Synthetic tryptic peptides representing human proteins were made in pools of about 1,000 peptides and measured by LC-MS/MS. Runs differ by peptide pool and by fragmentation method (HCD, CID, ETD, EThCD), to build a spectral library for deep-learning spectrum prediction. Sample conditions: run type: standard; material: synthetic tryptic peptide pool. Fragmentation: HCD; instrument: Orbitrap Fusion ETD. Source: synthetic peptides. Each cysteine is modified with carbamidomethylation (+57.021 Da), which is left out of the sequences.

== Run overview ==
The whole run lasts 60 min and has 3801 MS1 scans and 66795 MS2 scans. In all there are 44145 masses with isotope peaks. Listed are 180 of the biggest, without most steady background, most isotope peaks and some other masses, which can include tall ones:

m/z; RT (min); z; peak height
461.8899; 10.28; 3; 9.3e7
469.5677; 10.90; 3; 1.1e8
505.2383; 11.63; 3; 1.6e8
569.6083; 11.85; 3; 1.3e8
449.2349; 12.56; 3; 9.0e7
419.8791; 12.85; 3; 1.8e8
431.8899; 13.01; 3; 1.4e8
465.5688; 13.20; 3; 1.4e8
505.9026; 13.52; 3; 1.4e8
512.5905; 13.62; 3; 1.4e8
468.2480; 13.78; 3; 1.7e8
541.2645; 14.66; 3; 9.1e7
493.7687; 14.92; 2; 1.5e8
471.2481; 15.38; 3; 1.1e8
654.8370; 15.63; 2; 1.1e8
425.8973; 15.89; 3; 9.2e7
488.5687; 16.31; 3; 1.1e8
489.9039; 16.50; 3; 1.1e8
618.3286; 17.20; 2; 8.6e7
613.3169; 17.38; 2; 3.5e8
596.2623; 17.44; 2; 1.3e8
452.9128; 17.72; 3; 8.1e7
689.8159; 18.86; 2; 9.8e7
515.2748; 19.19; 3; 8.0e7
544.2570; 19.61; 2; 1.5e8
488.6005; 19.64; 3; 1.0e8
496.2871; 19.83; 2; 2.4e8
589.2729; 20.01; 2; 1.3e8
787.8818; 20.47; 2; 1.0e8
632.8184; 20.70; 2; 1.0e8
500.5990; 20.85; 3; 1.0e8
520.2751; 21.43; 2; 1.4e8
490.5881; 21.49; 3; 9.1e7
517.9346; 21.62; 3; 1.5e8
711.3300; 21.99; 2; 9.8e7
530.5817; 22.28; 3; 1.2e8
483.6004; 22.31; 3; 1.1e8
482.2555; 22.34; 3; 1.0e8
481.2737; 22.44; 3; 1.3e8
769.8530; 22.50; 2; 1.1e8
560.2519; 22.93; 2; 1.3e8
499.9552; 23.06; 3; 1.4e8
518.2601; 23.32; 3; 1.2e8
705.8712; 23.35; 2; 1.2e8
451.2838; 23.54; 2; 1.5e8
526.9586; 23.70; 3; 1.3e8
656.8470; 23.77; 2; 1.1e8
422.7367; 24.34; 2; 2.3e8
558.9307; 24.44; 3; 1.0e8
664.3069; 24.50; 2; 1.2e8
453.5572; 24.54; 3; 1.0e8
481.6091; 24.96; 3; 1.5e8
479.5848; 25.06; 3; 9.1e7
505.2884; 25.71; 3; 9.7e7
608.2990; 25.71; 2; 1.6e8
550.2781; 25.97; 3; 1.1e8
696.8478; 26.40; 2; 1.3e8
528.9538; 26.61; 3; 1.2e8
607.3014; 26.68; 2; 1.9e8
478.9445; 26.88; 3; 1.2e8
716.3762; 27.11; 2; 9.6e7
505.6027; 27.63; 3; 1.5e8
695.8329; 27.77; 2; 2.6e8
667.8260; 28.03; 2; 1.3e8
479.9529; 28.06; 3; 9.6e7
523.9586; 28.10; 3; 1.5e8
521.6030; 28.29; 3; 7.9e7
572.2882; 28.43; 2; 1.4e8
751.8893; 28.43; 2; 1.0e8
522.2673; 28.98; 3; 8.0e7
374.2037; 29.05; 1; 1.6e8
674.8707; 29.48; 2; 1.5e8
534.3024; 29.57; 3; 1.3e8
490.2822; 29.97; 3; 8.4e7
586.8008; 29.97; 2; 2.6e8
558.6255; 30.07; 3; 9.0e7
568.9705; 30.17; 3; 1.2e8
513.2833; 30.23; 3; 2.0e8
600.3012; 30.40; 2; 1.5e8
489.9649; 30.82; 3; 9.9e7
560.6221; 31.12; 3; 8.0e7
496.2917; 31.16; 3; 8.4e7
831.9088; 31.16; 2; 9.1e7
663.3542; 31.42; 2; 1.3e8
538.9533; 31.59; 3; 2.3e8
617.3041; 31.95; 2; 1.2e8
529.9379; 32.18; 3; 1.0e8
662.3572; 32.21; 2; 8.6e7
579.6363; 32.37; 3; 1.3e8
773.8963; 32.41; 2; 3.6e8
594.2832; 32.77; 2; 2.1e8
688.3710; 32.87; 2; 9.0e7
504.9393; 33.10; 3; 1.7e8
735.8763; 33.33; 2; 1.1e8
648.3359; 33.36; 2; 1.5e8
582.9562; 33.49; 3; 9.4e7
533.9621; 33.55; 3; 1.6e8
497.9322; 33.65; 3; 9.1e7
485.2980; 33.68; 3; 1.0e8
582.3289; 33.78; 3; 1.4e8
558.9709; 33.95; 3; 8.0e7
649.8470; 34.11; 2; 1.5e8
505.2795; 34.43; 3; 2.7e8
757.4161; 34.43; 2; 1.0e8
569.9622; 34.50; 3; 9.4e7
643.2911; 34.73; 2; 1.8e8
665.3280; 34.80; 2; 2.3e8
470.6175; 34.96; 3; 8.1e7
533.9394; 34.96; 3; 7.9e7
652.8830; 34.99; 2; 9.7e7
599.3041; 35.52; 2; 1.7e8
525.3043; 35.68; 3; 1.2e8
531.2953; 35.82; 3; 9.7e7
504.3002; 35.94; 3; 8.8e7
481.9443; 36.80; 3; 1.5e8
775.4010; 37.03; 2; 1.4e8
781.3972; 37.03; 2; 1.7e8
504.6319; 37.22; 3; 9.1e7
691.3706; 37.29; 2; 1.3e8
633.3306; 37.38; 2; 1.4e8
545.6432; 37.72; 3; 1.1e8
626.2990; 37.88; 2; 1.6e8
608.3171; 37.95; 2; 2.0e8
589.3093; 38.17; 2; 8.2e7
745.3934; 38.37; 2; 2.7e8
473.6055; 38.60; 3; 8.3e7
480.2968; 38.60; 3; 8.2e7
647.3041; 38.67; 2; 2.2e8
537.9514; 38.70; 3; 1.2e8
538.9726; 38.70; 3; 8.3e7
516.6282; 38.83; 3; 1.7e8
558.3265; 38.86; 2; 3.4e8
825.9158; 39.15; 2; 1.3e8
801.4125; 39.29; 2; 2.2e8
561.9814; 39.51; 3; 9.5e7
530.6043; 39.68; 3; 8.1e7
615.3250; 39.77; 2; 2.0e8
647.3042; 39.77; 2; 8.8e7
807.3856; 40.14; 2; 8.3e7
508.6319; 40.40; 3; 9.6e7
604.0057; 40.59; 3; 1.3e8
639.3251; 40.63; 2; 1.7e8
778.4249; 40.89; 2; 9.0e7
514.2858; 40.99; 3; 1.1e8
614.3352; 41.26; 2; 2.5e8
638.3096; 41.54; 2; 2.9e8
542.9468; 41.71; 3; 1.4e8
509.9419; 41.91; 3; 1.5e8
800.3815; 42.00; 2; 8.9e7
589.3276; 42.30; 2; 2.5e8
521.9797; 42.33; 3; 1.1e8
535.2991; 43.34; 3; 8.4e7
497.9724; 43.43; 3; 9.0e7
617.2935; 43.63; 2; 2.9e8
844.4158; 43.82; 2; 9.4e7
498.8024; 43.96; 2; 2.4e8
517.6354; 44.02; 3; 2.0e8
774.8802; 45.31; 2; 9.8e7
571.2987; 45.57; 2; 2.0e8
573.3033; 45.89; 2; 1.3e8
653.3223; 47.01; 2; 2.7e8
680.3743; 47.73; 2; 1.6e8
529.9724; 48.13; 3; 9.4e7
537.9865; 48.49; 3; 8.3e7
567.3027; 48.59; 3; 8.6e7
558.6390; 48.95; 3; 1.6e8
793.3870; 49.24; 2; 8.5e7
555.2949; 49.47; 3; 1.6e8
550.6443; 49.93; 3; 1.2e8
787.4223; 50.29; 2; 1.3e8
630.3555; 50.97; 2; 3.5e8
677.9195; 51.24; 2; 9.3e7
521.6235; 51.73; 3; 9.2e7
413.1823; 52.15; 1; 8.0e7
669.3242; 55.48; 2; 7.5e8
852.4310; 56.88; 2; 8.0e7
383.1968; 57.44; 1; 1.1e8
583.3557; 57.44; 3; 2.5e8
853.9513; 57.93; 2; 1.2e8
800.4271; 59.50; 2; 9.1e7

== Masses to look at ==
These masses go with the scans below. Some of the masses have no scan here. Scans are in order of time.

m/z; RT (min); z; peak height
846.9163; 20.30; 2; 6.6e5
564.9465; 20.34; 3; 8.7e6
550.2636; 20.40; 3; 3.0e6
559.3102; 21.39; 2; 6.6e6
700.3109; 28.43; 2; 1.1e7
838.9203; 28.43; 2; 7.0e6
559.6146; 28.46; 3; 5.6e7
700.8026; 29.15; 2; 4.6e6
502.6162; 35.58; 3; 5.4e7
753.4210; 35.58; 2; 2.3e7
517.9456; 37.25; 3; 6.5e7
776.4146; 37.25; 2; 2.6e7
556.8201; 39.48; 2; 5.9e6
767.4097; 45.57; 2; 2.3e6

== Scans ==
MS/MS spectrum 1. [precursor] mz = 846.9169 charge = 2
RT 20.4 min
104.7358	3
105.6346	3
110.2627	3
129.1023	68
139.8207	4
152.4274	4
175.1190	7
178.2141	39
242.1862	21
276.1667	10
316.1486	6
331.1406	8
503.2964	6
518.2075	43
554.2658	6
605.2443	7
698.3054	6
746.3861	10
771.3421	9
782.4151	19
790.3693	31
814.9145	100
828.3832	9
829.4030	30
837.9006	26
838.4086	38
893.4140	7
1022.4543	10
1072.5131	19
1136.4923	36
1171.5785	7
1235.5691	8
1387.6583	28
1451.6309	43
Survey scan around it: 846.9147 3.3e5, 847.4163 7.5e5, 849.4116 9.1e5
Ion assignments:
- 814.9145: precursor-CH4SO++
- 1451.6309: y12
- 838.4086: precursor-NH3++
- 1136.4923: y9
- 790.3693: y13++
- 1387.6583: y12-CH4SO
- 837.9006: precursor-H2O++
- 242.1862: b2
- 782.4151: b7-H2O
- 1072.5131: y9-CH4SO
- 276.1667: y2
- 1022.4543: y8
- 746.3861: y6
- 1235.5691: y10
- 175.1190: y1
- 893.4140: y7
- 1171.5785: y10-CH4SO
- 503.2964: y4
- 316.1486: int(SEV)
Likeliest peptide: LKSEVNEM(ox)ENNLTR
How sure: near certain, 99%

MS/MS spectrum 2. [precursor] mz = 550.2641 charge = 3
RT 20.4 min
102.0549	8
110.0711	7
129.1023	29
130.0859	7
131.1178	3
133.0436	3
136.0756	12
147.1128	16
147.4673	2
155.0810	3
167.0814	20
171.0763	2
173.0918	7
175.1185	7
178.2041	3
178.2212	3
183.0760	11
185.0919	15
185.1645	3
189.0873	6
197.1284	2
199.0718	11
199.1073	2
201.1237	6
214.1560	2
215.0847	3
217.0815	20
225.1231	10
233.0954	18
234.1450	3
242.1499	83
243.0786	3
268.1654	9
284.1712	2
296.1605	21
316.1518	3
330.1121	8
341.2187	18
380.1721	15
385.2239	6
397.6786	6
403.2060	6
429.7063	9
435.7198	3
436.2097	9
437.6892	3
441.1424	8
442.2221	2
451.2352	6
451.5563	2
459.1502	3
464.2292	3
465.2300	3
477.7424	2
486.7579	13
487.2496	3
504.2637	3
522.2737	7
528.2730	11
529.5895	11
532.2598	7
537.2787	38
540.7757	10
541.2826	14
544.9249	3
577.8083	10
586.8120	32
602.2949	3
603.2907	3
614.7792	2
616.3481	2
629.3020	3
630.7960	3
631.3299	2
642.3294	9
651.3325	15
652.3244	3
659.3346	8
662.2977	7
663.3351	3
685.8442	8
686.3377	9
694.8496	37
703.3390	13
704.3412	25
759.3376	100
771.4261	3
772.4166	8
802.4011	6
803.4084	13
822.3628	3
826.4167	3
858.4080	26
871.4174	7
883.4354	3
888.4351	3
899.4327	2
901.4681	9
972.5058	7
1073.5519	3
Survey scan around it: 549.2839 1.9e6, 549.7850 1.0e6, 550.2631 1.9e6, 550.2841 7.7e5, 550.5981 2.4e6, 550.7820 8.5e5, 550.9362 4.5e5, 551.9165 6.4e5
Ion assignments:
- 537.2787: y9++
- 694.8496: y12++
- 586.8120: y10++
- 129.1023: y1-H2O
- 233.0954: a2
- 147.1128: y1
- 651.3325: y11++
- 486.7579: y8++
- 528.2730: y9-H2O++
- 577.8083: y10-H2O++
- 901.4681: y7
- 686.3377: y12-NH3++
- 685.8442: y12-H2O++
- 659.3346: y5
- 102.0549: a1
- 772.4166: y6
- 330.1121: b3-H2O
- 110.0711: imm(H)
- 522.2737: y4
- 130.0859: y1-NH3
- 972.5058: y8
- 451.2352: y7++
- 385.2239: y3
- 459.1502: b4-H2O
- 504.2637: y4-H2O
- 1073.5519: y9
- 243.0786: b2-H2O
- 316.1518: int(SEV)
- 477.7424: y8-H2O++
- 442.2221: y7-H2O++
- 284.1712: y2
Likeliest peptide: EMSEVTAELHHTHK
How sure: near certain, 99%

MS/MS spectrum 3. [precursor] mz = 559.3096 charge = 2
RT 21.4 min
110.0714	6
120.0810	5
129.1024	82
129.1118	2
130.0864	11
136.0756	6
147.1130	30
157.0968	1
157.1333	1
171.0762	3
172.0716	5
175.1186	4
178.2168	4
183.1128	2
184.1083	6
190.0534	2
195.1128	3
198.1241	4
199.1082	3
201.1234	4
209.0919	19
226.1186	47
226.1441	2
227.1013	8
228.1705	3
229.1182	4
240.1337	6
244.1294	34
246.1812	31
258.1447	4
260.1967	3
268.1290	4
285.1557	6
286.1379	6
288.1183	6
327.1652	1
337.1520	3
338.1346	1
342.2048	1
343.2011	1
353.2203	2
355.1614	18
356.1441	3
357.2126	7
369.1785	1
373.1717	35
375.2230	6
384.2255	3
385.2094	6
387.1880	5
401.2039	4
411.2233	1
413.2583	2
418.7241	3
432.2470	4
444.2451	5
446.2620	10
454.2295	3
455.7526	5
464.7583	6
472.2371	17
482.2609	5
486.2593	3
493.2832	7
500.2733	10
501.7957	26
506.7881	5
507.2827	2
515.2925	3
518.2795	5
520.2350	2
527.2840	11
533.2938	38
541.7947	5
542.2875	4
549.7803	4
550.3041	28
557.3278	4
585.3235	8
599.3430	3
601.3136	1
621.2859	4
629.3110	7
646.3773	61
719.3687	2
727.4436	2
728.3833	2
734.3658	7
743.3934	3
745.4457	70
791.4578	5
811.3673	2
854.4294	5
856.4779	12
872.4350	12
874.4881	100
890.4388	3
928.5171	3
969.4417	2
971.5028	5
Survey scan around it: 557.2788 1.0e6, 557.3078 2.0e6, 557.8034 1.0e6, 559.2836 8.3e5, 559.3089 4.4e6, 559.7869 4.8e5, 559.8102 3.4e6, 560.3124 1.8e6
Ion assignments:
- 874.4881: y8
- 129.1024: y1-H2O
- 745.4457: y7
- 646.3773: y6
- 226.1186: b2-H2O
- 533.2938: y5
- 373.1717: b3
- 244.1294: b2
- 246.1812: y2
- 147.1130: y1
- 550.3041: precursor-H2O++
- 501.7957: y9++
- 355.1614: b3-H2O
- 472.2371: b4
- 856.4779: y8-H2O
- 872.4350: b8
- 130.0864: y1-NH3
- 446.2620: y4
- 585.3235: b5
- 227.1013: b2-NH3
- 493.2832: y9-NH3++
- 357.2126: y3-H2O
- 375.2230: y3
- 288.1183: int(SAE)
- 387.1880: int(SAEV)
- 444.2451: a4
- 971.5028: b9
- 854.4294: b8-H2O
- 229.1182: int(EV)
- 401.2039: int(LSAE)
- 557.3278: a5
- 201.1234: int(LS)
- 258.1447: y5-H2O++
- 743.3934: b7
- 454.2295: b4-H2O
- 486.2593: b9++
- 228.1705: y2-H2O
- 356.1441: b3-NH3
- 183.1128: int(LS-H2O)
- 342.2048: int(EVL)
Likeliest peptide: DKEVLSAEVK
How sure: near certain, 99%

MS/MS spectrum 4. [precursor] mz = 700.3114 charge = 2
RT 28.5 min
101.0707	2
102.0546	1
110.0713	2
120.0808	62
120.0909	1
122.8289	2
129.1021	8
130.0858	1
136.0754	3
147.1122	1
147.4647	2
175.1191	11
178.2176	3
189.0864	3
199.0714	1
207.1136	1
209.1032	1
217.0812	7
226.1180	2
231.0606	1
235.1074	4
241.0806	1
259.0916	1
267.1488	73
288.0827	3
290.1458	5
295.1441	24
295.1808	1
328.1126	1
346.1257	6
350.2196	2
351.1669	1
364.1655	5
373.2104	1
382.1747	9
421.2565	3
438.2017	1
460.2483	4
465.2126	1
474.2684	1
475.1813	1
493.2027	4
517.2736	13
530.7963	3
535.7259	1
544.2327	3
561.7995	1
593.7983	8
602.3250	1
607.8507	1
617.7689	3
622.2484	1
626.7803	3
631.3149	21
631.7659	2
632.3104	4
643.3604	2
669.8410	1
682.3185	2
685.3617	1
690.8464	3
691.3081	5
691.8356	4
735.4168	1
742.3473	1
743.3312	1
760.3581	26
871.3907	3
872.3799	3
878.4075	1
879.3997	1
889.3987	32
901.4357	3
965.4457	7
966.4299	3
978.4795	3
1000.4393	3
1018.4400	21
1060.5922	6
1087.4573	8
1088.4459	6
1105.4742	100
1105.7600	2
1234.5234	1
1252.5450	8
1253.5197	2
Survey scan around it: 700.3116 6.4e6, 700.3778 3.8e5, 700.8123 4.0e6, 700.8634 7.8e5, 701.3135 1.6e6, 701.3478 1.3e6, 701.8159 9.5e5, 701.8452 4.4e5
Ion assignments:
- 1105.4742: y10
- 267.1488: a2
- 120.0808: imm(F)
- 889.3987: y8
- 760.3581: y7
- 295.1441: b2
- 1018.4400: y9
- 631.3149: y6
- 517.2736: y5
- 175.1191: y1
- 382.1747: b3
- 1087.4573: y10-H2O
- 1252.5450: y11
- 217.0812: int(SE)
- 346.1257: int(SEE)
- 1088.4459: y10-NH3
- 290.1458: y2
- 364.1655: b3-H2O
- 691.3081: precursor-H2O++
- 460.2483: y4
- 235.1074: int(FS)
- 493.2027: b4-H2O
- 632.3104: y6 13C
- 189.0864: int(SE-CO)
- 872.3799: y8-NH3
- 1000.4393: y9-H2O
- 871.3907: y8-H2O
- 626.7803: y11++
- 617.7689: y11-H2O++
- 544.2327: y10-H2O++
- 742.3473: y7-H2O
- 259.0916: int(EE)
- 102.0546: imm(E)
- 622.2484: b5-H2O
- 199.0714: int(SE-H2O)
- 241.0806: int(EE-H2O)
- 1234.5234: y11-H2O
- 743.3312: y7-NH3
- 328.1126: int(SEE-H2O)
- 207.1136: int(FS-CO)
Likeliest peptide: FFSEEENGGIDR
How sure: near certain, 99%

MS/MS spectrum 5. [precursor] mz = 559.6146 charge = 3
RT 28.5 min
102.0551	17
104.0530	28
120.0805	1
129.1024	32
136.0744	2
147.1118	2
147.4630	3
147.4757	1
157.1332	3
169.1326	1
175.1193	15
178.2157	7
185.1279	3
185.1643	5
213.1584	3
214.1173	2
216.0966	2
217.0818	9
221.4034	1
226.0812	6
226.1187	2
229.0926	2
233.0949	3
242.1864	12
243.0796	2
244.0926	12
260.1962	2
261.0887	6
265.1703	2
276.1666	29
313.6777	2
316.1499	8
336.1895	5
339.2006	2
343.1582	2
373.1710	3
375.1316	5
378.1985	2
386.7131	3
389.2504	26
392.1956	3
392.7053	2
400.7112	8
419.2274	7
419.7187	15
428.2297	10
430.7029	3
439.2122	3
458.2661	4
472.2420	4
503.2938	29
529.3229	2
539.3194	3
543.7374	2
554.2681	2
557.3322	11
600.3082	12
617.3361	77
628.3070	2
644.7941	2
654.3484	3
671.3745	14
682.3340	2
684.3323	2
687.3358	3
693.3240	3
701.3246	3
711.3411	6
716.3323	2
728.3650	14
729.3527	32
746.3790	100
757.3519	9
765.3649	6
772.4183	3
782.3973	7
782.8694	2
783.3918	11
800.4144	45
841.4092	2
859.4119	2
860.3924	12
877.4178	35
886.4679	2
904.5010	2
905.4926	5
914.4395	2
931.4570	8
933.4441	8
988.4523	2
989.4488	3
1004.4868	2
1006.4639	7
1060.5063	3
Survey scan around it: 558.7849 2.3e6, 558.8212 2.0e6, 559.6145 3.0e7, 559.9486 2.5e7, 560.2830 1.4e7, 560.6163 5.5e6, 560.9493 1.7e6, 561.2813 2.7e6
Relative to scan 1, the neutral mass is about 16.00 Da lighter. Recurring here: scan 1's b2, y1, y2, y4 and y6. Shifted by that mass: scan 1's y7 to 877.4178, y8 to 1006.4639.
Ion assignments:
- 746.3790: y6
- 617.3361: y5
- 800.4144: b7
- 877.4178: y7
- 729.3527: y6-NH3
- 276.1666: y2
- 503.2938: y4
- 104.0530: imm(M)
- 389.2504: y3
- 102.0551: imm(E)
- 175.1193: y1
- 728.3650: y6-H2O
- 671.3745: b6
- 242.1864: b2
- 860.3924: y7-NH3
- 244.0926: int(NE)
- 600.3082: y5-NH3
- 783.3918: b7-NH3
- 557.3322: b5
- 217.0818: int(SE)
- 931.4570: b8
- 316.1499: int(SEV)
- 400.7112: b7++
- 1006.4639: y8
- 261.0887: int(EM)
- 226.0812: int(NE-H2O)
- 336.1895: b6++
- 375.1316: int(NEM)
- 458.2661: b4
- 233.0949: int(EM-CO)
- 392.1956: b7-NH3++
- 654.3484: b6-NH3
- 439.2122: y7++
- 539.3194: b5-H2O
- 430.7029: y7-NH3++
- 1060.5063: b9
- 772.4183: a7
- 343.1582: int(EVN)
- 859.4119: y7-H2O
- 988.4523: y8-H2O
- 644.7941: b11++
- 229.0926: int(NN)
- 216.0966: int(NE-CO)
- 243.0796: int(EM-H2O)
- 214.1173: int(VN)
Likeliest peptide: LKSEVNEMENNLTR
How sure: near certain, 98%

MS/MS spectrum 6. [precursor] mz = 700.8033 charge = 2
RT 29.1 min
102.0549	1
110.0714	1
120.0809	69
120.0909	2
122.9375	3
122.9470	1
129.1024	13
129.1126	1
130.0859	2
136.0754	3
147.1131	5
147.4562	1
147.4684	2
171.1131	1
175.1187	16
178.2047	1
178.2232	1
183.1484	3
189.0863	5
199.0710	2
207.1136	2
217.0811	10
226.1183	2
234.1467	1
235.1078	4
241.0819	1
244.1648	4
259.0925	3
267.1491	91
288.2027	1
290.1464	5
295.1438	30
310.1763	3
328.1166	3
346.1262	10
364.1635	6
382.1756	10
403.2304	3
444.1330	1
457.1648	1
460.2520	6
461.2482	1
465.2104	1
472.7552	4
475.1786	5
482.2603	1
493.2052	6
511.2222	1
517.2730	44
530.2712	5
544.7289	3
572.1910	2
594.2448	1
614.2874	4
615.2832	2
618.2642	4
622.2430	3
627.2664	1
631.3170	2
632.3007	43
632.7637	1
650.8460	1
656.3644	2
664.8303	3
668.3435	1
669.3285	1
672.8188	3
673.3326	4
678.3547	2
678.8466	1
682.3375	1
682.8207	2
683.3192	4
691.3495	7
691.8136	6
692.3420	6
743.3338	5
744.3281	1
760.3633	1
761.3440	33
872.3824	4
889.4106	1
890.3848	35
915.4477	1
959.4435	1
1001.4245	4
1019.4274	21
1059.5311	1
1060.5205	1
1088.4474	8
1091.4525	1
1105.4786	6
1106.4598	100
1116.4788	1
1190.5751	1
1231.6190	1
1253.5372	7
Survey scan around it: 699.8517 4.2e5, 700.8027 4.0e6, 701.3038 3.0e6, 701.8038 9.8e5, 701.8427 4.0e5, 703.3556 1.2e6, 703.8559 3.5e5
Relative to scan 4, this peptide measures about 0.98 Da heavier. Shared peaks include that scan's b2, b3, y1, y2, y4 and y5. Shifted by that mass: that scan's y6 to 632.3007, y7 to 761.3440, y8 to 890.3848, y9 to 1019.4274, y10 to 1106.4598.
Ion assignments:
- 1106.4598: y10
- 267.1491: a2
- 120.0809: imm(F)
- 517.2730: y5
- 632.3007: y6
- 890.3848: y8
- 761.3440: y7
- 295.1438: b2
- 1019.4274: y9
- 175.1187: y1
- 217.0811: int(SE)
- 382.1756: b3
- 346.1262: int(SEE)
- 1088.4474: y10-H2O
- 1253.5372: y11
- 493.2052: b4-H2O
- 460.2520: y4
- 364.1635: b3-H2O
- 290.1464: y2
- 743.3338: y7-H2O
- 189.0863: int(SE-CO)
- 872.3824: y8-H2O
- 1001.4245: y9-H2O
- 618.2642: y11-H2O++
- 614.2874: y6-H2O
- 235.1078: int(FS)
- 259.0925: int(EE)
- 544.7289: y10-H2O++
- 403.2304: y3
- 328.1166: int(SEE-H2O)
- 207.1136: int(FS-CO)
- 615.2832: y6-H2O 13C
- 199.0710: int(SE-H2O)
- 511.2222: b4
- 171.1131: int(GI)
- 129.1126: imm(R)
- 241.0819: int(EE-H2O)
- 461.2482: y4 13C
- 102.0549: imm(E)
- 627.2664: y11++
- 744.3281: y7-H2O 13C
Likeliest peptide: FFSEEEN(deam)GGIDR
How sure: near certain, 99%

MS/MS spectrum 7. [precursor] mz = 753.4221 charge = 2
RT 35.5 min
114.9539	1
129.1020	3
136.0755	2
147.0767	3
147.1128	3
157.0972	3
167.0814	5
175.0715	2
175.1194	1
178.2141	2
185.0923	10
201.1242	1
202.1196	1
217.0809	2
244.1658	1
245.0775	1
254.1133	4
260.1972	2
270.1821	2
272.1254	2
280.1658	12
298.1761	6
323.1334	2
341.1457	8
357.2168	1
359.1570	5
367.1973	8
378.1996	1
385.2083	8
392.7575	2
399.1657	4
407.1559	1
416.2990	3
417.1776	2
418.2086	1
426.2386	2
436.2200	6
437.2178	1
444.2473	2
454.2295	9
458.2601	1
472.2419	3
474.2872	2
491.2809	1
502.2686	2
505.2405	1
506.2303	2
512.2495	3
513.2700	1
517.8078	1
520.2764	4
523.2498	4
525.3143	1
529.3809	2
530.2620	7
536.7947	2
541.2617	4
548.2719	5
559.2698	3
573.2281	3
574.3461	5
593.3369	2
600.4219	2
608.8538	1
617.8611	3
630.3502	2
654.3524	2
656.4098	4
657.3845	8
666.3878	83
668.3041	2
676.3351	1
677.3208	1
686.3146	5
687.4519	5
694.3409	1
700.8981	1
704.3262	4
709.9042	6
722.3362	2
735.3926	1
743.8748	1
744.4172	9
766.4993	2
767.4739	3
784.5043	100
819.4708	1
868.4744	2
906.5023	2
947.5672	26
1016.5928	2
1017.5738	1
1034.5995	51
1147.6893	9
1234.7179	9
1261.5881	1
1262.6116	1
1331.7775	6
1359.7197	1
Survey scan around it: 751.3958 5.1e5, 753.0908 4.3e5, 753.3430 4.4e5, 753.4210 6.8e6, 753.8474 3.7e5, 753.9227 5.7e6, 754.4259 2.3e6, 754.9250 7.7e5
Ion assignments:
- 784.5043: y7
- 666.3878: y12++
- 1034.5995: y9
- 947.5672: y8
- 280.1658: int(PSL-H2O)
- 185.0923: int(SP)
- 1234.7179: y11
- 1147.6893: y10
- 454.2295: b5-H2O
- 744.4172: precursor-H2O++
- 341.1457: b4-H2O
- 385.2083: int(SPSL)
- 657.3845: y12-H2O++
- 1331.7775: y12
- 298.1761: int(PSL)
- 709.9042: y13++
- 167.0814: int(SP-H2O)
- 687.4519: y6
- 359.1570: b4
- 548.2719: int(PSLSY)
- 574.3461: y10++
- 254.1133: b3-H2O
- 541.2617: b6-H2O
- 704.3262: b7-H2O
- 129.1020: y1-H2O
- 617.8611: y11++
- 559.2698: b6
- 767.4739: y7-NH3
- 416.2990: y3
- 147.0767: a2
- 472.2419: b5
- 147.1128: y1
- 157.0972: int(SP-CO)
- 766.4993: y7-H2O
- 175.0715: b2
- 136.0755: imm(Y)
- 722.3362: b7
- 529.3809: y4
- 444.2473: a5
- 1016.5928: y9-H2O
- 272.1254: b3
- 474.2872: y8++
- 260.1972: y2
- 600.4219: y5
- 392.7575: y7++
- 1017.5738: y9-NH3
- 201.1242: int(SL)
- 525.3143: int(PSALR)
- 517.8078: y9++
- 608.8538: y11-H2O++
- 1359.7197: b13
- 700.8981: y13-H2O++
- 694.3409: a7
Likeliest peptide: SSPSLSYPSALRLK
How sure: near certain, 99%

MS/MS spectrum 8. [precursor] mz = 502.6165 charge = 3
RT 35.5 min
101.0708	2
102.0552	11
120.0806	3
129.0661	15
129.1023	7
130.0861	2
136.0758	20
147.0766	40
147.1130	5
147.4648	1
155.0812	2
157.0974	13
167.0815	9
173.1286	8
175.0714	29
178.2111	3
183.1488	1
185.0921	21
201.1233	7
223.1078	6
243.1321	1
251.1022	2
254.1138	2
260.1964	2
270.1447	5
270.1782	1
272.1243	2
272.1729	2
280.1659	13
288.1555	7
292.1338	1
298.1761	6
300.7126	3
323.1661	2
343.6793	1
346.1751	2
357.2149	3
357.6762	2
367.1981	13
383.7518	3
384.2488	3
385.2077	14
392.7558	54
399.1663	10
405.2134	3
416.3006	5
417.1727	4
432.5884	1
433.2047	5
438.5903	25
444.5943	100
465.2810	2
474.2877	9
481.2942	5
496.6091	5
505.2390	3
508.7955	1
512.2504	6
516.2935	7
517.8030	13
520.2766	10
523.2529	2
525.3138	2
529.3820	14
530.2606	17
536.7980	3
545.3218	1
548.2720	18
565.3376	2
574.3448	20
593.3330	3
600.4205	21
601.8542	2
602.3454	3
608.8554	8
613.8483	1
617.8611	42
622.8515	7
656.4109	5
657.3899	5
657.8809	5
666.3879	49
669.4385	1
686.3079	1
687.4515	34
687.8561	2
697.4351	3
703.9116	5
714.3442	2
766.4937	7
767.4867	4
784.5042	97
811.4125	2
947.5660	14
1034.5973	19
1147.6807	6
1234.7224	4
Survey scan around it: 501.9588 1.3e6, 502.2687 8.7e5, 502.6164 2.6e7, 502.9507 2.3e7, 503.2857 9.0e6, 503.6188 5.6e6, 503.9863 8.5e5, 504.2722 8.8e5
The same neutral mass as scan 7, at another charge and at about the same time. Shared peaks include scan 7's y8++, y9, y9++, y10, y10++, y11, y11++ and y12++.
Ion assignments:
- 444.5943: y12+++
- 784.5042: y7
- 392.7558: y7++
- 666.3879: y12++
- 617.8611: y11++
- 147.0766: a2
- 687.4515: y6
- 175.0714: b2
- 600.4205: y5
- 185.0921: int(SP)
- 574.3448: y10++
- 136.0758: imm(Y)
- 1034.5973: y9
- 548.2720: int(PSLSY)
- 385.2077: int(SPSL)
- 529.3820: y4
- 947.5660: y8
- 280.1659: int(PSL-H2O)
- 517.8030: y9++
- 157.0974: int(SP-CO)
- 474.2877: y8++
- 167.0815: int(SP-H2O)
- 608.8554: y11-H2O++
- 173.1286: int(SL-CO)
- 201.1233: int(SL)
- 129.1023: y1-H2O
- 766.4937: y7-H2O
- 288.1555: int(SLS)
- 298.1761: int(PSL)
- 1147.6807: y10
- 223.1078: int(SY-CO)
- 270.1447: int(SLS-H2O)
- 496.6091: precursor-H2O+++
- 416.3006: y3
- 147.1130: y1
- 657.8809: y12-NH3++
- 1234.7224: y11
- 767.4867: y7-H2O 13C
- 383.7518: y7-H2O++
- 300.7126: y5++
- 384.2488: y7-H2O++ 13C
- 260.1964: y2
- 565.3376: y10-H2O++
- 254.1138: b3-H2O
- 251.1022: int(SY)
- 130.0861: y1-NH3
- 525.3138: int(PSALR)
- 272.1243: b3
- 465.2810: y8-H2O++
- 669.4385: y6-H2O
- 508.7955: y9-H2O++
Likeliest peptide: SSPSLSYPSALRLK
How sure: near certain, 99%

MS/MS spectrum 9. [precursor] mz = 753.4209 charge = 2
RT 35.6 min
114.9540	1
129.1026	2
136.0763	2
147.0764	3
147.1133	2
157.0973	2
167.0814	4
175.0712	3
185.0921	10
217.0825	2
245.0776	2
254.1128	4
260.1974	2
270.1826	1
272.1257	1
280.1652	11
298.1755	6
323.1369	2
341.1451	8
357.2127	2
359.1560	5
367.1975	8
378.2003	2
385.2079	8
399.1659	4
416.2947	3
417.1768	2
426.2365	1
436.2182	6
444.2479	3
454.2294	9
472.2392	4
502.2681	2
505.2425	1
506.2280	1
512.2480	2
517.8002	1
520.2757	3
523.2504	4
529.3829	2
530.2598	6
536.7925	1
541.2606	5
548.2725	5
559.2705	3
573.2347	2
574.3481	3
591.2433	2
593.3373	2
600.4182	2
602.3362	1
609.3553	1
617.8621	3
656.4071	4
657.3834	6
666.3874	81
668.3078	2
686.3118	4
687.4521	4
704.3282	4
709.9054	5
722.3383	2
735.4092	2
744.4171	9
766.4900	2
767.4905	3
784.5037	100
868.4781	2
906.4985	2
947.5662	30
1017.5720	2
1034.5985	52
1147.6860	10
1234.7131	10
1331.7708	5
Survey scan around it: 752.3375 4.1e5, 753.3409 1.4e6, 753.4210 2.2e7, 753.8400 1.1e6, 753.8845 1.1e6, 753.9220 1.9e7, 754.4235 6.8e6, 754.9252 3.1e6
Same neutral mass as scan 8, in a different charge state and at about the same time. The peaks in common include scan 8's y8, y9, y9++, y10, y10++, y11, y11++ and y12++.
Ion assignments:
- 784.5037: y7
- 666.3874: y12++
- 1034.5985: y9
- 947.5662: y8
- 280.1652: int(PSL-H2O)
- 1147.6860: y10
- 1234.7131: y11
- 185.0921: int(SP)
- 744.4171: precursor-H2O++
- 454.2294: b5-H2O
- 341.1451: b4-H2O
- 385.2079: int(SPSL)
- 298.1755: int(PSL)
- 657.3834: y12-H2O++
- 709.9054: y13++
- 359.1560: b4
- 1331.7708: y12
- 541.2606: b6-H2O
- 548.2725: int(PSLSY)
- 167.0814: int(SP-H2O)
- 687.4521: y6
- 704.3282: b7-H2O
- 472.2392: b5
- 254.1128: b3-H2O
- 617.8621: y11++
- 416.2947: y3
- 574.3481: y10++
- 147.0764: a2
- 175.0712: b2
- 444.2479: a5
- 559.2705: b6
- 157.0973: int(SP-CO)
- 529.3829: y4
- 129.1026: y1-H2O
- 147.1133: y1
- 766.4900: y7-H2O
- 600.4182: y5
- 722.3383: b7
- 1017.5720: y9-NH3
- 136.0763: imm(Y)
- 260.1974: y2
- 272.1257: b3
- 609.3553: y11-NH3++
- 517.8002: y9++
Likeliest peptide: SSPSLSYPSALRLK
How sure: near certain, 99%

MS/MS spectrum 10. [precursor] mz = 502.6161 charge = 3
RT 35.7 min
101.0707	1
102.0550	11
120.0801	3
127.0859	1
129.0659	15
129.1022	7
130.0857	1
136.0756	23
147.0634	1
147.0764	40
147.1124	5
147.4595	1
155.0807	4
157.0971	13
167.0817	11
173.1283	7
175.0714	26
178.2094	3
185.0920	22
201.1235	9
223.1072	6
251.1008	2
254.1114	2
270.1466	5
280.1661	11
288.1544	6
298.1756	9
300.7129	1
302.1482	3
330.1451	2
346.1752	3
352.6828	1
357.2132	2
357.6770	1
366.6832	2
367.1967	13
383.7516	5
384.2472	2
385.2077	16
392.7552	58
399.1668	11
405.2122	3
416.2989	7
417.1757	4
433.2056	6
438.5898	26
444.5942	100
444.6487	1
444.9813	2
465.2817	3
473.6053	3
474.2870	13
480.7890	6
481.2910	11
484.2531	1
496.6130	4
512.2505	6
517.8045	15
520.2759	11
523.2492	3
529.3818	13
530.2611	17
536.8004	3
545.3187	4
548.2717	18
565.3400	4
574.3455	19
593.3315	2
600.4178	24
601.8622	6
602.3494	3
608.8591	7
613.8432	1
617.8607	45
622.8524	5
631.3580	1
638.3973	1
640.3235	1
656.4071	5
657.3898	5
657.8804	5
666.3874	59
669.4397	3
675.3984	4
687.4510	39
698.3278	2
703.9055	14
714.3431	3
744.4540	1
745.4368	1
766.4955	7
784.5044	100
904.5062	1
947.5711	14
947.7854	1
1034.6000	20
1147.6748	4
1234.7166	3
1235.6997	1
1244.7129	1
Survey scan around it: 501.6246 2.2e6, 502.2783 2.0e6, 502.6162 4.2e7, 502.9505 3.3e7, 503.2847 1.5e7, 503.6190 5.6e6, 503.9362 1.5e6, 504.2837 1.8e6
Same neutral mass as scan 9, at another charge and at about the same time. The peaks in common include scan 9's y8, y9, y9++, y10, y10++, y11, y11++ and y12++.
Ion assignments:
- 444.5942: y12+++
- 784.5044: y7
- 666.3874: y12++
- 392.7552: y7++
- 617.8607: y11++
- 147.0764: a2
- 687.4510: y6
- 175.0714: b2
- 600.4178: y5
- 136.0756: imm(Y)
- 185.0920: int(SP)
- 1034.6000: y9
- 574.3455: y10++
- 548.2717: int(PSLSY)
- 385.2077: int(SPSL)
- 517.8045: y9++
- 947.5711: y8
- 529.3818: y4
- 157.0971: int(SP-CO)
- 474.2870: y8++
- 280.1661: int(PSL-H2O)
- 167.0817: int(SP-H2O)
- 298.1756: int(PSL)
- 201.1235: int(SL)
- 129.1022: y1-H2O
- 173.1283: int(SL-CO)
- 766.4955: y7-H2O
- 608.8591: y11-H2O++
- 416.2989: y3
- 223.1072: int(SY-CO)
- 288.1544: int(SLS)
- 657.8804: y12-NH3++
- 147.1124: y1
- 270.1466: int(SLS-H2O)
- 383.7516: y7-H2O++
- 1147.6748: y10
- 496.6130: precursor-H2O+++
- 565.3400: y10-H2O++
- 1234.7166: y11
- 473.6053: y13+++
- 465.2817: y8-H2O++
- 669.4397: y6-H2O
- 254.1114: b3-H2O
- 384.2472: y7-H2O++ 13C
- 251.1008: int(SY)
- 300.7129: y5++
- 638.3973: int(PSALRL)
- 1235.6997: y11 13C
- 130.0857: y1-NH3
Likeliest peptide: SSPSLSYPSALRLK
How sure: near certain, 99%

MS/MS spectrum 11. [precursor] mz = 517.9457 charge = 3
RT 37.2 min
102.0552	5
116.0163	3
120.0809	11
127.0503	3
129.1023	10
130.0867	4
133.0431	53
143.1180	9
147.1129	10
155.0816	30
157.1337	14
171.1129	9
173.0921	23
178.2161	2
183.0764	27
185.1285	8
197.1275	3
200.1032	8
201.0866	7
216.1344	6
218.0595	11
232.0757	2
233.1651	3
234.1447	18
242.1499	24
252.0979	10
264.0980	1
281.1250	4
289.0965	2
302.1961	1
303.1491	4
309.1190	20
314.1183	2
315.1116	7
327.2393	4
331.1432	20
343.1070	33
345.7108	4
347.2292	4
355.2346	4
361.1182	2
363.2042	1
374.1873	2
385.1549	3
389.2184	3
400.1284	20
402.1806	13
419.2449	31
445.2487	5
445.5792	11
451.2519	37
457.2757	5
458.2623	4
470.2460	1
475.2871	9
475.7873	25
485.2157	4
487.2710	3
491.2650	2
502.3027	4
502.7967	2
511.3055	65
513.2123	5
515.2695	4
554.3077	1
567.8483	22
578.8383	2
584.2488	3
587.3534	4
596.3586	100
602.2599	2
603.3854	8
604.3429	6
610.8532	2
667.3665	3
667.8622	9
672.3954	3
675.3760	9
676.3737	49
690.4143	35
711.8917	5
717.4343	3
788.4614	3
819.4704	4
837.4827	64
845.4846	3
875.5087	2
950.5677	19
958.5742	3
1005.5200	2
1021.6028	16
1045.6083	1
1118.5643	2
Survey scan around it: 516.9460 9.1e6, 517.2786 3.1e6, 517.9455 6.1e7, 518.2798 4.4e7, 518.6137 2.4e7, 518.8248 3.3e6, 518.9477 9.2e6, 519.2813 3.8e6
Ion assignments:
- 596.3586: y11++
- 511.3055: y9++
- 837.4827: y7
- 133.0431: imm(C(cam))
- 676.3737: y12++
- 451.2519: y12+++
- 690.4143: y6
- 343.1070: b3-H2O
- 419.2449: y7++
- 183.0764: b2-H2O
- 475.7873: y8++
- 242.1499: int(QI)
- 173.0921: a2
- 567.8483: y10++
- 400.1284: b4-H2O
- 331.1432: int(CGL)
- 950.5677: y8
- 234.1447: y2
- 1021.6028: y9
- 157.1337: int(LA-CO)
- 402.1806: int(ACGL)
- 218.0595: int(CG)
- 120.0809: imm(F)
- 147.1129: y1
- 129.1023: y1-H2O
- 475.2871: y4
- 143.1180: int(GL-CO)
- 667.8622: y12-NH3++
- 171.1129: int(GL)
- 185.1285: int(LA)
- 603.3854: y5
- 201.0866: b2
- 216.1344: y2-H2O
- 102.0552: a1
- 711.8917: y13++
- 513.2123: b5-H2O
- 457.2757: y4-H2O
- 345.7108: y6++
- 502.3027: y9-H2O++
- 355.2346: int(GLAI)
- 819.4704: y7-H2O
- 347.2292: y3
- 130.0867: y1-NH3
- 458.2623: y4-NH3
- 587.3534: y11-H2O++
- 584.2488: b6-H2O
- 667.3665: y12-H2O++
- 491.2650: int(FSKQ)
- 361.1182: b3
- 502.7967: y9-NH3++
- 289.0965: int(ACG)
- 602.2599: b6
- 232.0757: int(AC)
- 363.2042: int(FSK)
- 302.1961: y5++
Likeliest peptide: EACGLAIFSKQISK
How sure: near certain, 99%

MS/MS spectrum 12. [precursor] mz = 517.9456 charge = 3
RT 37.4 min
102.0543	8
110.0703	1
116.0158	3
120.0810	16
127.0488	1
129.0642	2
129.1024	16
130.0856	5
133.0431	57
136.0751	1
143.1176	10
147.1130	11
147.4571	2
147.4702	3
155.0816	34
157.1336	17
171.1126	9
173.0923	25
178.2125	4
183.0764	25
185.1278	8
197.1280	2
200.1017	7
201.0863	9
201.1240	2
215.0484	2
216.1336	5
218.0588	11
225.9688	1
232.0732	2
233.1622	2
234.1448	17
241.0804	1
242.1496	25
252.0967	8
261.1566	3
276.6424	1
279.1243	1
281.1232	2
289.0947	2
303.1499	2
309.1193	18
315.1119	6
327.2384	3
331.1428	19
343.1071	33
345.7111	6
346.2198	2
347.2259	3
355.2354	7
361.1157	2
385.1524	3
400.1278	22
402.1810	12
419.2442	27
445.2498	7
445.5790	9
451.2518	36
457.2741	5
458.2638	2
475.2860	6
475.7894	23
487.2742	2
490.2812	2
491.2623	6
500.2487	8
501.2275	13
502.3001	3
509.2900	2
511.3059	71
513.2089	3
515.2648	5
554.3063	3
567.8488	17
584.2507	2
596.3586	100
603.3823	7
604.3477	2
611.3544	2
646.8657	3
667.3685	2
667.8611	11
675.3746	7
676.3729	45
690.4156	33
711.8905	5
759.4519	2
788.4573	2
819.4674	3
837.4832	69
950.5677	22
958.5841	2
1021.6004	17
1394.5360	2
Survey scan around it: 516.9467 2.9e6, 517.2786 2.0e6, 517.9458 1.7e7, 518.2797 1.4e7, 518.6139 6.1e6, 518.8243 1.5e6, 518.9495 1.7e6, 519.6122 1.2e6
Same precursor as scan 11 and at about the same time. The peaks in common include that scan's y8++, y9, y9++, y10++, y11++, y12++, y12+++ and y13++.
Ion assignments:
- 596.3586: y11++
- 511.3059: y9++
- 837.4832: y7
- 133.0431: imm(C(cam))
- 676.3729: y12++
- 451.2518: y12+++
- 343.1071: b3-H2O
- 690.4156: y6
- 419.2442: y7++
- 183.0764: b2-H2O
- 242.1496: int(QI)
- 173.0923: a2
- 475.7894: y8++
- 950.5677: y8
- 400.1278: b4-H2O
- 331.1428: int(CGL)
- 1021.6004: y9
- 234.1448: y2
- 157.1336: int(LA-CO)
- 567.8488: y10++
- 129.1024: y1-H2O
- 120.0810: imm(F)
- 402.1810: int(ACGL)
- 667.8611: y12-NH3++
- 147.1130: y1
- 218.0588: int(CG)
- 143.1176: int(GL-CO)
- 171.1126: int(GL)
- 201.0863: b2
- 102.0543: a1
- 185.1278: int(LA)
- 603.3823: y5
- 355.2354: int(GLAI)
- 475.2860: y4
- 345.7111: y6++
- 491.2623: int(FSKQ)
- 130.0856: y1-NH3
- 216.1336: y2-H2O
- 457.2741: y4-H2O
- 711.8905: y13++
- 513.2089: b5-H2O
- 502.3001: y9-H2O++
- 261.1566: int(IF)
- 347.2259: y3
- 819.4674: y7-H2O
- 667.3685: y12-H2O++
- 458.2638: y4-NH3
- 584.2507: b6-H2O
- 289.0947: int(ACG)
- 233.1622: int(IF-CO)
- 361.1157: b3
- 201.1240: int(IS)
- 232.0732: int(AC)
Likeliest peptide: EACGLAIFSKQISK
How sure: near certain, 99%

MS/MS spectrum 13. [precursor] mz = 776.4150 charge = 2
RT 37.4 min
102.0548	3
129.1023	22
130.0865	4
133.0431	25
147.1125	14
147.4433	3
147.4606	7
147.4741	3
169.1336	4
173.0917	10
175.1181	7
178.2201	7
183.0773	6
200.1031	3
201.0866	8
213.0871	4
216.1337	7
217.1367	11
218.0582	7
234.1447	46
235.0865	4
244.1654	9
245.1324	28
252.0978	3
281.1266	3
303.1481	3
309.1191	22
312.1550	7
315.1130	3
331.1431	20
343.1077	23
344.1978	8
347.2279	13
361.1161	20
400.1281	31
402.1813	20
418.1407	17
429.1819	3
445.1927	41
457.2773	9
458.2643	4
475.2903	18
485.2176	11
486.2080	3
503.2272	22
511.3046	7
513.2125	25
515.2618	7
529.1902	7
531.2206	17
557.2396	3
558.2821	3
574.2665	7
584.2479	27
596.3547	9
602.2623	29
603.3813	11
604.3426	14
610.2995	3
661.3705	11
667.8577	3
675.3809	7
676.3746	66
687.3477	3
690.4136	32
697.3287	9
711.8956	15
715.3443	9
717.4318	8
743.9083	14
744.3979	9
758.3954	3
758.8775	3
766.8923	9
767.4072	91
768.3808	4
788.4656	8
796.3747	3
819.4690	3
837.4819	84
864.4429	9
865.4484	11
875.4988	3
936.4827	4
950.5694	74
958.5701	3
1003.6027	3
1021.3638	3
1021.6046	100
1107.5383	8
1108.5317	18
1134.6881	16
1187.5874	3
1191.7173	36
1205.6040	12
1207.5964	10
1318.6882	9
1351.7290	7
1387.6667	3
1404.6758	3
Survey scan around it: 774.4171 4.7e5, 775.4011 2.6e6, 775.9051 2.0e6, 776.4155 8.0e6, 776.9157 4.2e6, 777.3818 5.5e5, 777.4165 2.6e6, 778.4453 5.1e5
Same neutral mass as scan 11, in a different charge state and at about the same time. Recurring here: scan 11's y6, y7, y8, y9, y9++, y11++, y12++ and y13++.
Ion assignments:
- 1021.6046: y9
- 767.4072: precursor-H2O++
- 837.4819: y7
- 950.5694: y8
- 676.3746: y12++
- 234.1447: y2
- 1191.7173: y11
- 690.4136: y6
- 400.1281: b4-H2O
- 602.2623: b6
- 584.2479: b6-H2O
- 133.0431: imm(C(cam))
- 513.2125: b5-H2O
- 343.1077: b3-H2O
- 129.1023: y1-H2O
- 503.2272: a5
- 331.1431: int(CGL)
- 402.1813: int(ACGL)
- 361.1161: b3
- 475.2903: y4
- 418.1407: b4
- 531.2206: b5
- 1134.6881: y10
- 711.8956: y13++
- 147.1125: y1
- 347.2279: y3
- 1205.6040: b11
- 603.3813: y5
- 173.0917: a2
- 1318.6882: b12
- 596.3547: y11++
- 715.3443: b7
- 697.3287: b7-H2O
- 457.2773: y4-H2O
- 344.1978: int(SKQ)
- 201.0866: b2
- 574.2665: a6
- 218.0582: int(CG)
- 216.1337: y2-H2O
- 1351.7290: y12
- 511.3046: y9++
- 183.0773: b2-H2O
- 130.0865: y1-NH3
- 458.2643: y4-NH3
- 687.3477: a7
- 1003.6027: y9-H2O
- 1187.5874: b11-H2O
- 667.8577: y12-NH3++
- 819.4690: y7-H2O
- 102.0548: a1
Likeliest peptide: EACGLAIFSKQISK
How sure: near certain, 99%

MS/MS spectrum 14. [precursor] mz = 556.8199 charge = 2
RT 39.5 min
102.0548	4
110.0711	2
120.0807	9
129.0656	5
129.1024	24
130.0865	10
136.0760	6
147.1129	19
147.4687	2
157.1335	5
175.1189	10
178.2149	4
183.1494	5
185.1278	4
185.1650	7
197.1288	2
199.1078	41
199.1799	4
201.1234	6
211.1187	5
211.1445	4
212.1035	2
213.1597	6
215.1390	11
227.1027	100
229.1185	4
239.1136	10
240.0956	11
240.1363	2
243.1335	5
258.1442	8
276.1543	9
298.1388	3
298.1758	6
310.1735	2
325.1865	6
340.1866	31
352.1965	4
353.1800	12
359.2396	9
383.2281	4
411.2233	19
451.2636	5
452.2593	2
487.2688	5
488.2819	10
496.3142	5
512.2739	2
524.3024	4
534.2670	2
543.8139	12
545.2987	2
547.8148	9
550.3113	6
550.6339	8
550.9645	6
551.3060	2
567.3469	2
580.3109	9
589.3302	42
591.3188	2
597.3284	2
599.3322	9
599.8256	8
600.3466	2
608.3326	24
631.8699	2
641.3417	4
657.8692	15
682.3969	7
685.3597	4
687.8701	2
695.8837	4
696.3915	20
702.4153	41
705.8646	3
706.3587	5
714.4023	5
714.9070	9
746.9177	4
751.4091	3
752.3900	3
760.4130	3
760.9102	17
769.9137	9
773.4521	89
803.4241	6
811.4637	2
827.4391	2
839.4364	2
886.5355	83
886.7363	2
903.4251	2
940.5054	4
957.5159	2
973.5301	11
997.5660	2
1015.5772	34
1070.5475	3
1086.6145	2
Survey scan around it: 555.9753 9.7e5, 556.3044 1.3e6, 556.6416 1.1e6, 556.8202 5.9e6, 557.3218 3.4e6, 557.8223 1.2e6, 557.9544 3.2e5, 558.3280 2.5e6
Ion assignments:
- 227.1027: b2
- 773.4521: y7
- 886.5355: y8
- 589.3302: y5
- 199.1078: a2
- 702.4153: y6
- 1015.5772: y9
- 340.1866: b3
- 411.2233: b4
- 215.1390: int(LT)
- 488.2819: y4
- 175.1189: y1
- 547.8148: precursor-H2O++
- 359.2396: y3
- 496.3142: a5
- 157.1335: int(IA-CO)
- 243.1335: int(EI)
- 102.0548: imm(E)
- 524.3024: b5
- 185.1278: int(IA)
- 383.2281: a4
- 997.5660: y9-H2O
- 197.1288: int(LT-H2O)
Likeliest peptide: PEIALTEALR
How sure: near certain, 99%

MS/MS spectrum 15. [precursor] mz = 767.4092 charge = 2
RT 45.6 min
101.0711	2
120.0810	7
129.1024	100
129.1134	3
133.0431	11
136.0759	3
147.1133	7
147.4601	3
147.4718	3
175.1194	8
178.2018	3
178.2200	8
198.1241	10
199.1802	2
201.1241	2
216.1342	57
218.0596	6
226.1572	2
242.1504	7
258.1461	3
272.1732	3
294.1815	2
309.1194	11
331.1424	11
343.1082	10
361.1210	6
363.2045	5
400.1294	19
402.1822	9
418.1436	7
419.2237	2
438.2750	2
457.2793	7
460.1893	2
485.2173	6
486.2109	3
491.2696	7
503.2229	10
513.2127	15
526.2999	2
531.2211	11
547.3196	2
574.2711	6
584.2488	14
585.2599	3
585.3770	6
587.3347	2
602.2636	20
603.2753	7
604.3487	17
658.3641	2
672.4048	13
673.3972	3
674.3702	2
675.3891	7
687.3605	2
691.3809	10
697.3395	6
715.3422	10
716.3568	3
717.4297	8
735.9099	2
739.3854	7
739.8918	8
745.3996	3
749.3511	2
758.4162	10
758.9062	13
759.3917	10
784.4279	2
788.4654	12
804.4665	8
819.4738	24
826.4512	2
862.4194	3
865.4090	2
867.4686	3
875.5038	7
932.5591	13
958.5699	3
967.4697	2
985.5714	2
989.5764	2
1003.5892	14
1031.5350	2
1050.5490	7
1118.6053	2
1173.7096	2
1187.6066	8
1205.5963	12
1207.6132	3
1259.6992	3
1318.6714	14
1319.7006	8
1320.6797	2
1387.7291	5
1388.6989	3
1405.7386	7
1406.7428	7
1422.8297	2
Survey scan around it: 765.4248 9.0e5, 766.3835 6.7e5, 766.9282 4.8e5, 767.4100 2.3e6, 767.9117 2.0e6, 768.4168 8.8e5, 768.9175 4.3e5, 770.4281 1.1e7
Relative to scan 12, the neutral mass is about 18.01 Da lighter. Recurring here: scan 12's b3 and y1. Moved by the same mass: scan 12's y2 to 216.1342, y4 to 457.2793, y5 to 585.3770, y6 to 672.4048, y7 to 819.4738.
Ion assignments:
- 129.1024: y1-H2O
- 216.1342: y2
- 819.4738: y7
- 602.2636: b6
- 400.1294: b4-H2O
- 513.2127: b5-H2O
- 1318.6714: b12
- 1003.5892: y9
- 584.2488: b6-H2O
- 758.9062: precursor-NH3++
- 672.4048: y6
- 932.5591: y8
- 1205.5963: b11
- 531.2211: b5
- 331.1424: int(CGL)
- 133.0431: imm(C(cam))
- 715.3422: b7
- 503.2229: a5
- 343.1082: b3-H2O
- 198.1241: y2-H2O
- 758.4162: precursor-H2O++
- 402.1822: int(ACGL)
- 1187.6066: b11-H2O
- 457.2793: y4
- 147.1133: y1
- 418.1436: b4
- 242.1504: int(QI)
- 120.0810: imm(F)
- 491.2696: int(FSKQ)
- 603.2753: b6 13C
- 585.3770: y5
- 697.3395: b7-H2O
- 361.1210: b3
- 574.2711: a6
- 218.0596: int(CG)
- 363.2045: int(FSK)
- 1387.7291: b13
- 716.3568: b7 13C
- 673.3972: y6 13C
- 862.4194: b8
- 585.2599: b6-H2O 13C
- 101.0711: imm(Q)
- 1173.7096: y11
- 985.5714: y9-H2O
- 587.3347: y11++
- 419.2237: int(AIFS)
- 658.3641: y12-H2O++
- 687.3605: a7
Likeliest peptide: EACGLAIFSKQIS(-h2o)K
How sure: very likely, 90%

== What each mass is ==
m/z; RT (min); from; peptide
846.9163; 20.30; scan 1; LKSEVNEM(ox)ENNLTR
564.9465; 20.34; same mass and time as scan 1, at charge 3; LKSEVNEM(ox)ENNLTR
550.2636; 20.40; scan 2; EMSEVTAELHHTHK
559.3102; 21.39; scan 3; DKEVLSAEVK
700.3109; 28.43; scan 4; FFSEEENGGIDR
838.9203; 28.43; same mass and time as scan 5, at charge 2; LKSEVNEMENNLTR
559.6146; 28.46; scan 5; LKSEVNEMENNLTR
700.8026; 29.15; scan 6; FFSEEEN(deam)GGIDR
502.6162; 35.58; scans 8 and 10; SSPSLSYPSALRLK
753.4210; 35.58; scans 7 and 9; SSPSLSYPSALRLK
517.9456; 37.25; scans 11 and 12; EACGLAIFSKQISK
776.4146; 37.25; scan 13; EACGLAIFSKQISK
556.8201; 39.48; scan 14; PEIALTEALR
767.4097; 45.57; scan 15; EACGLAIFSKQIS(-h2o)K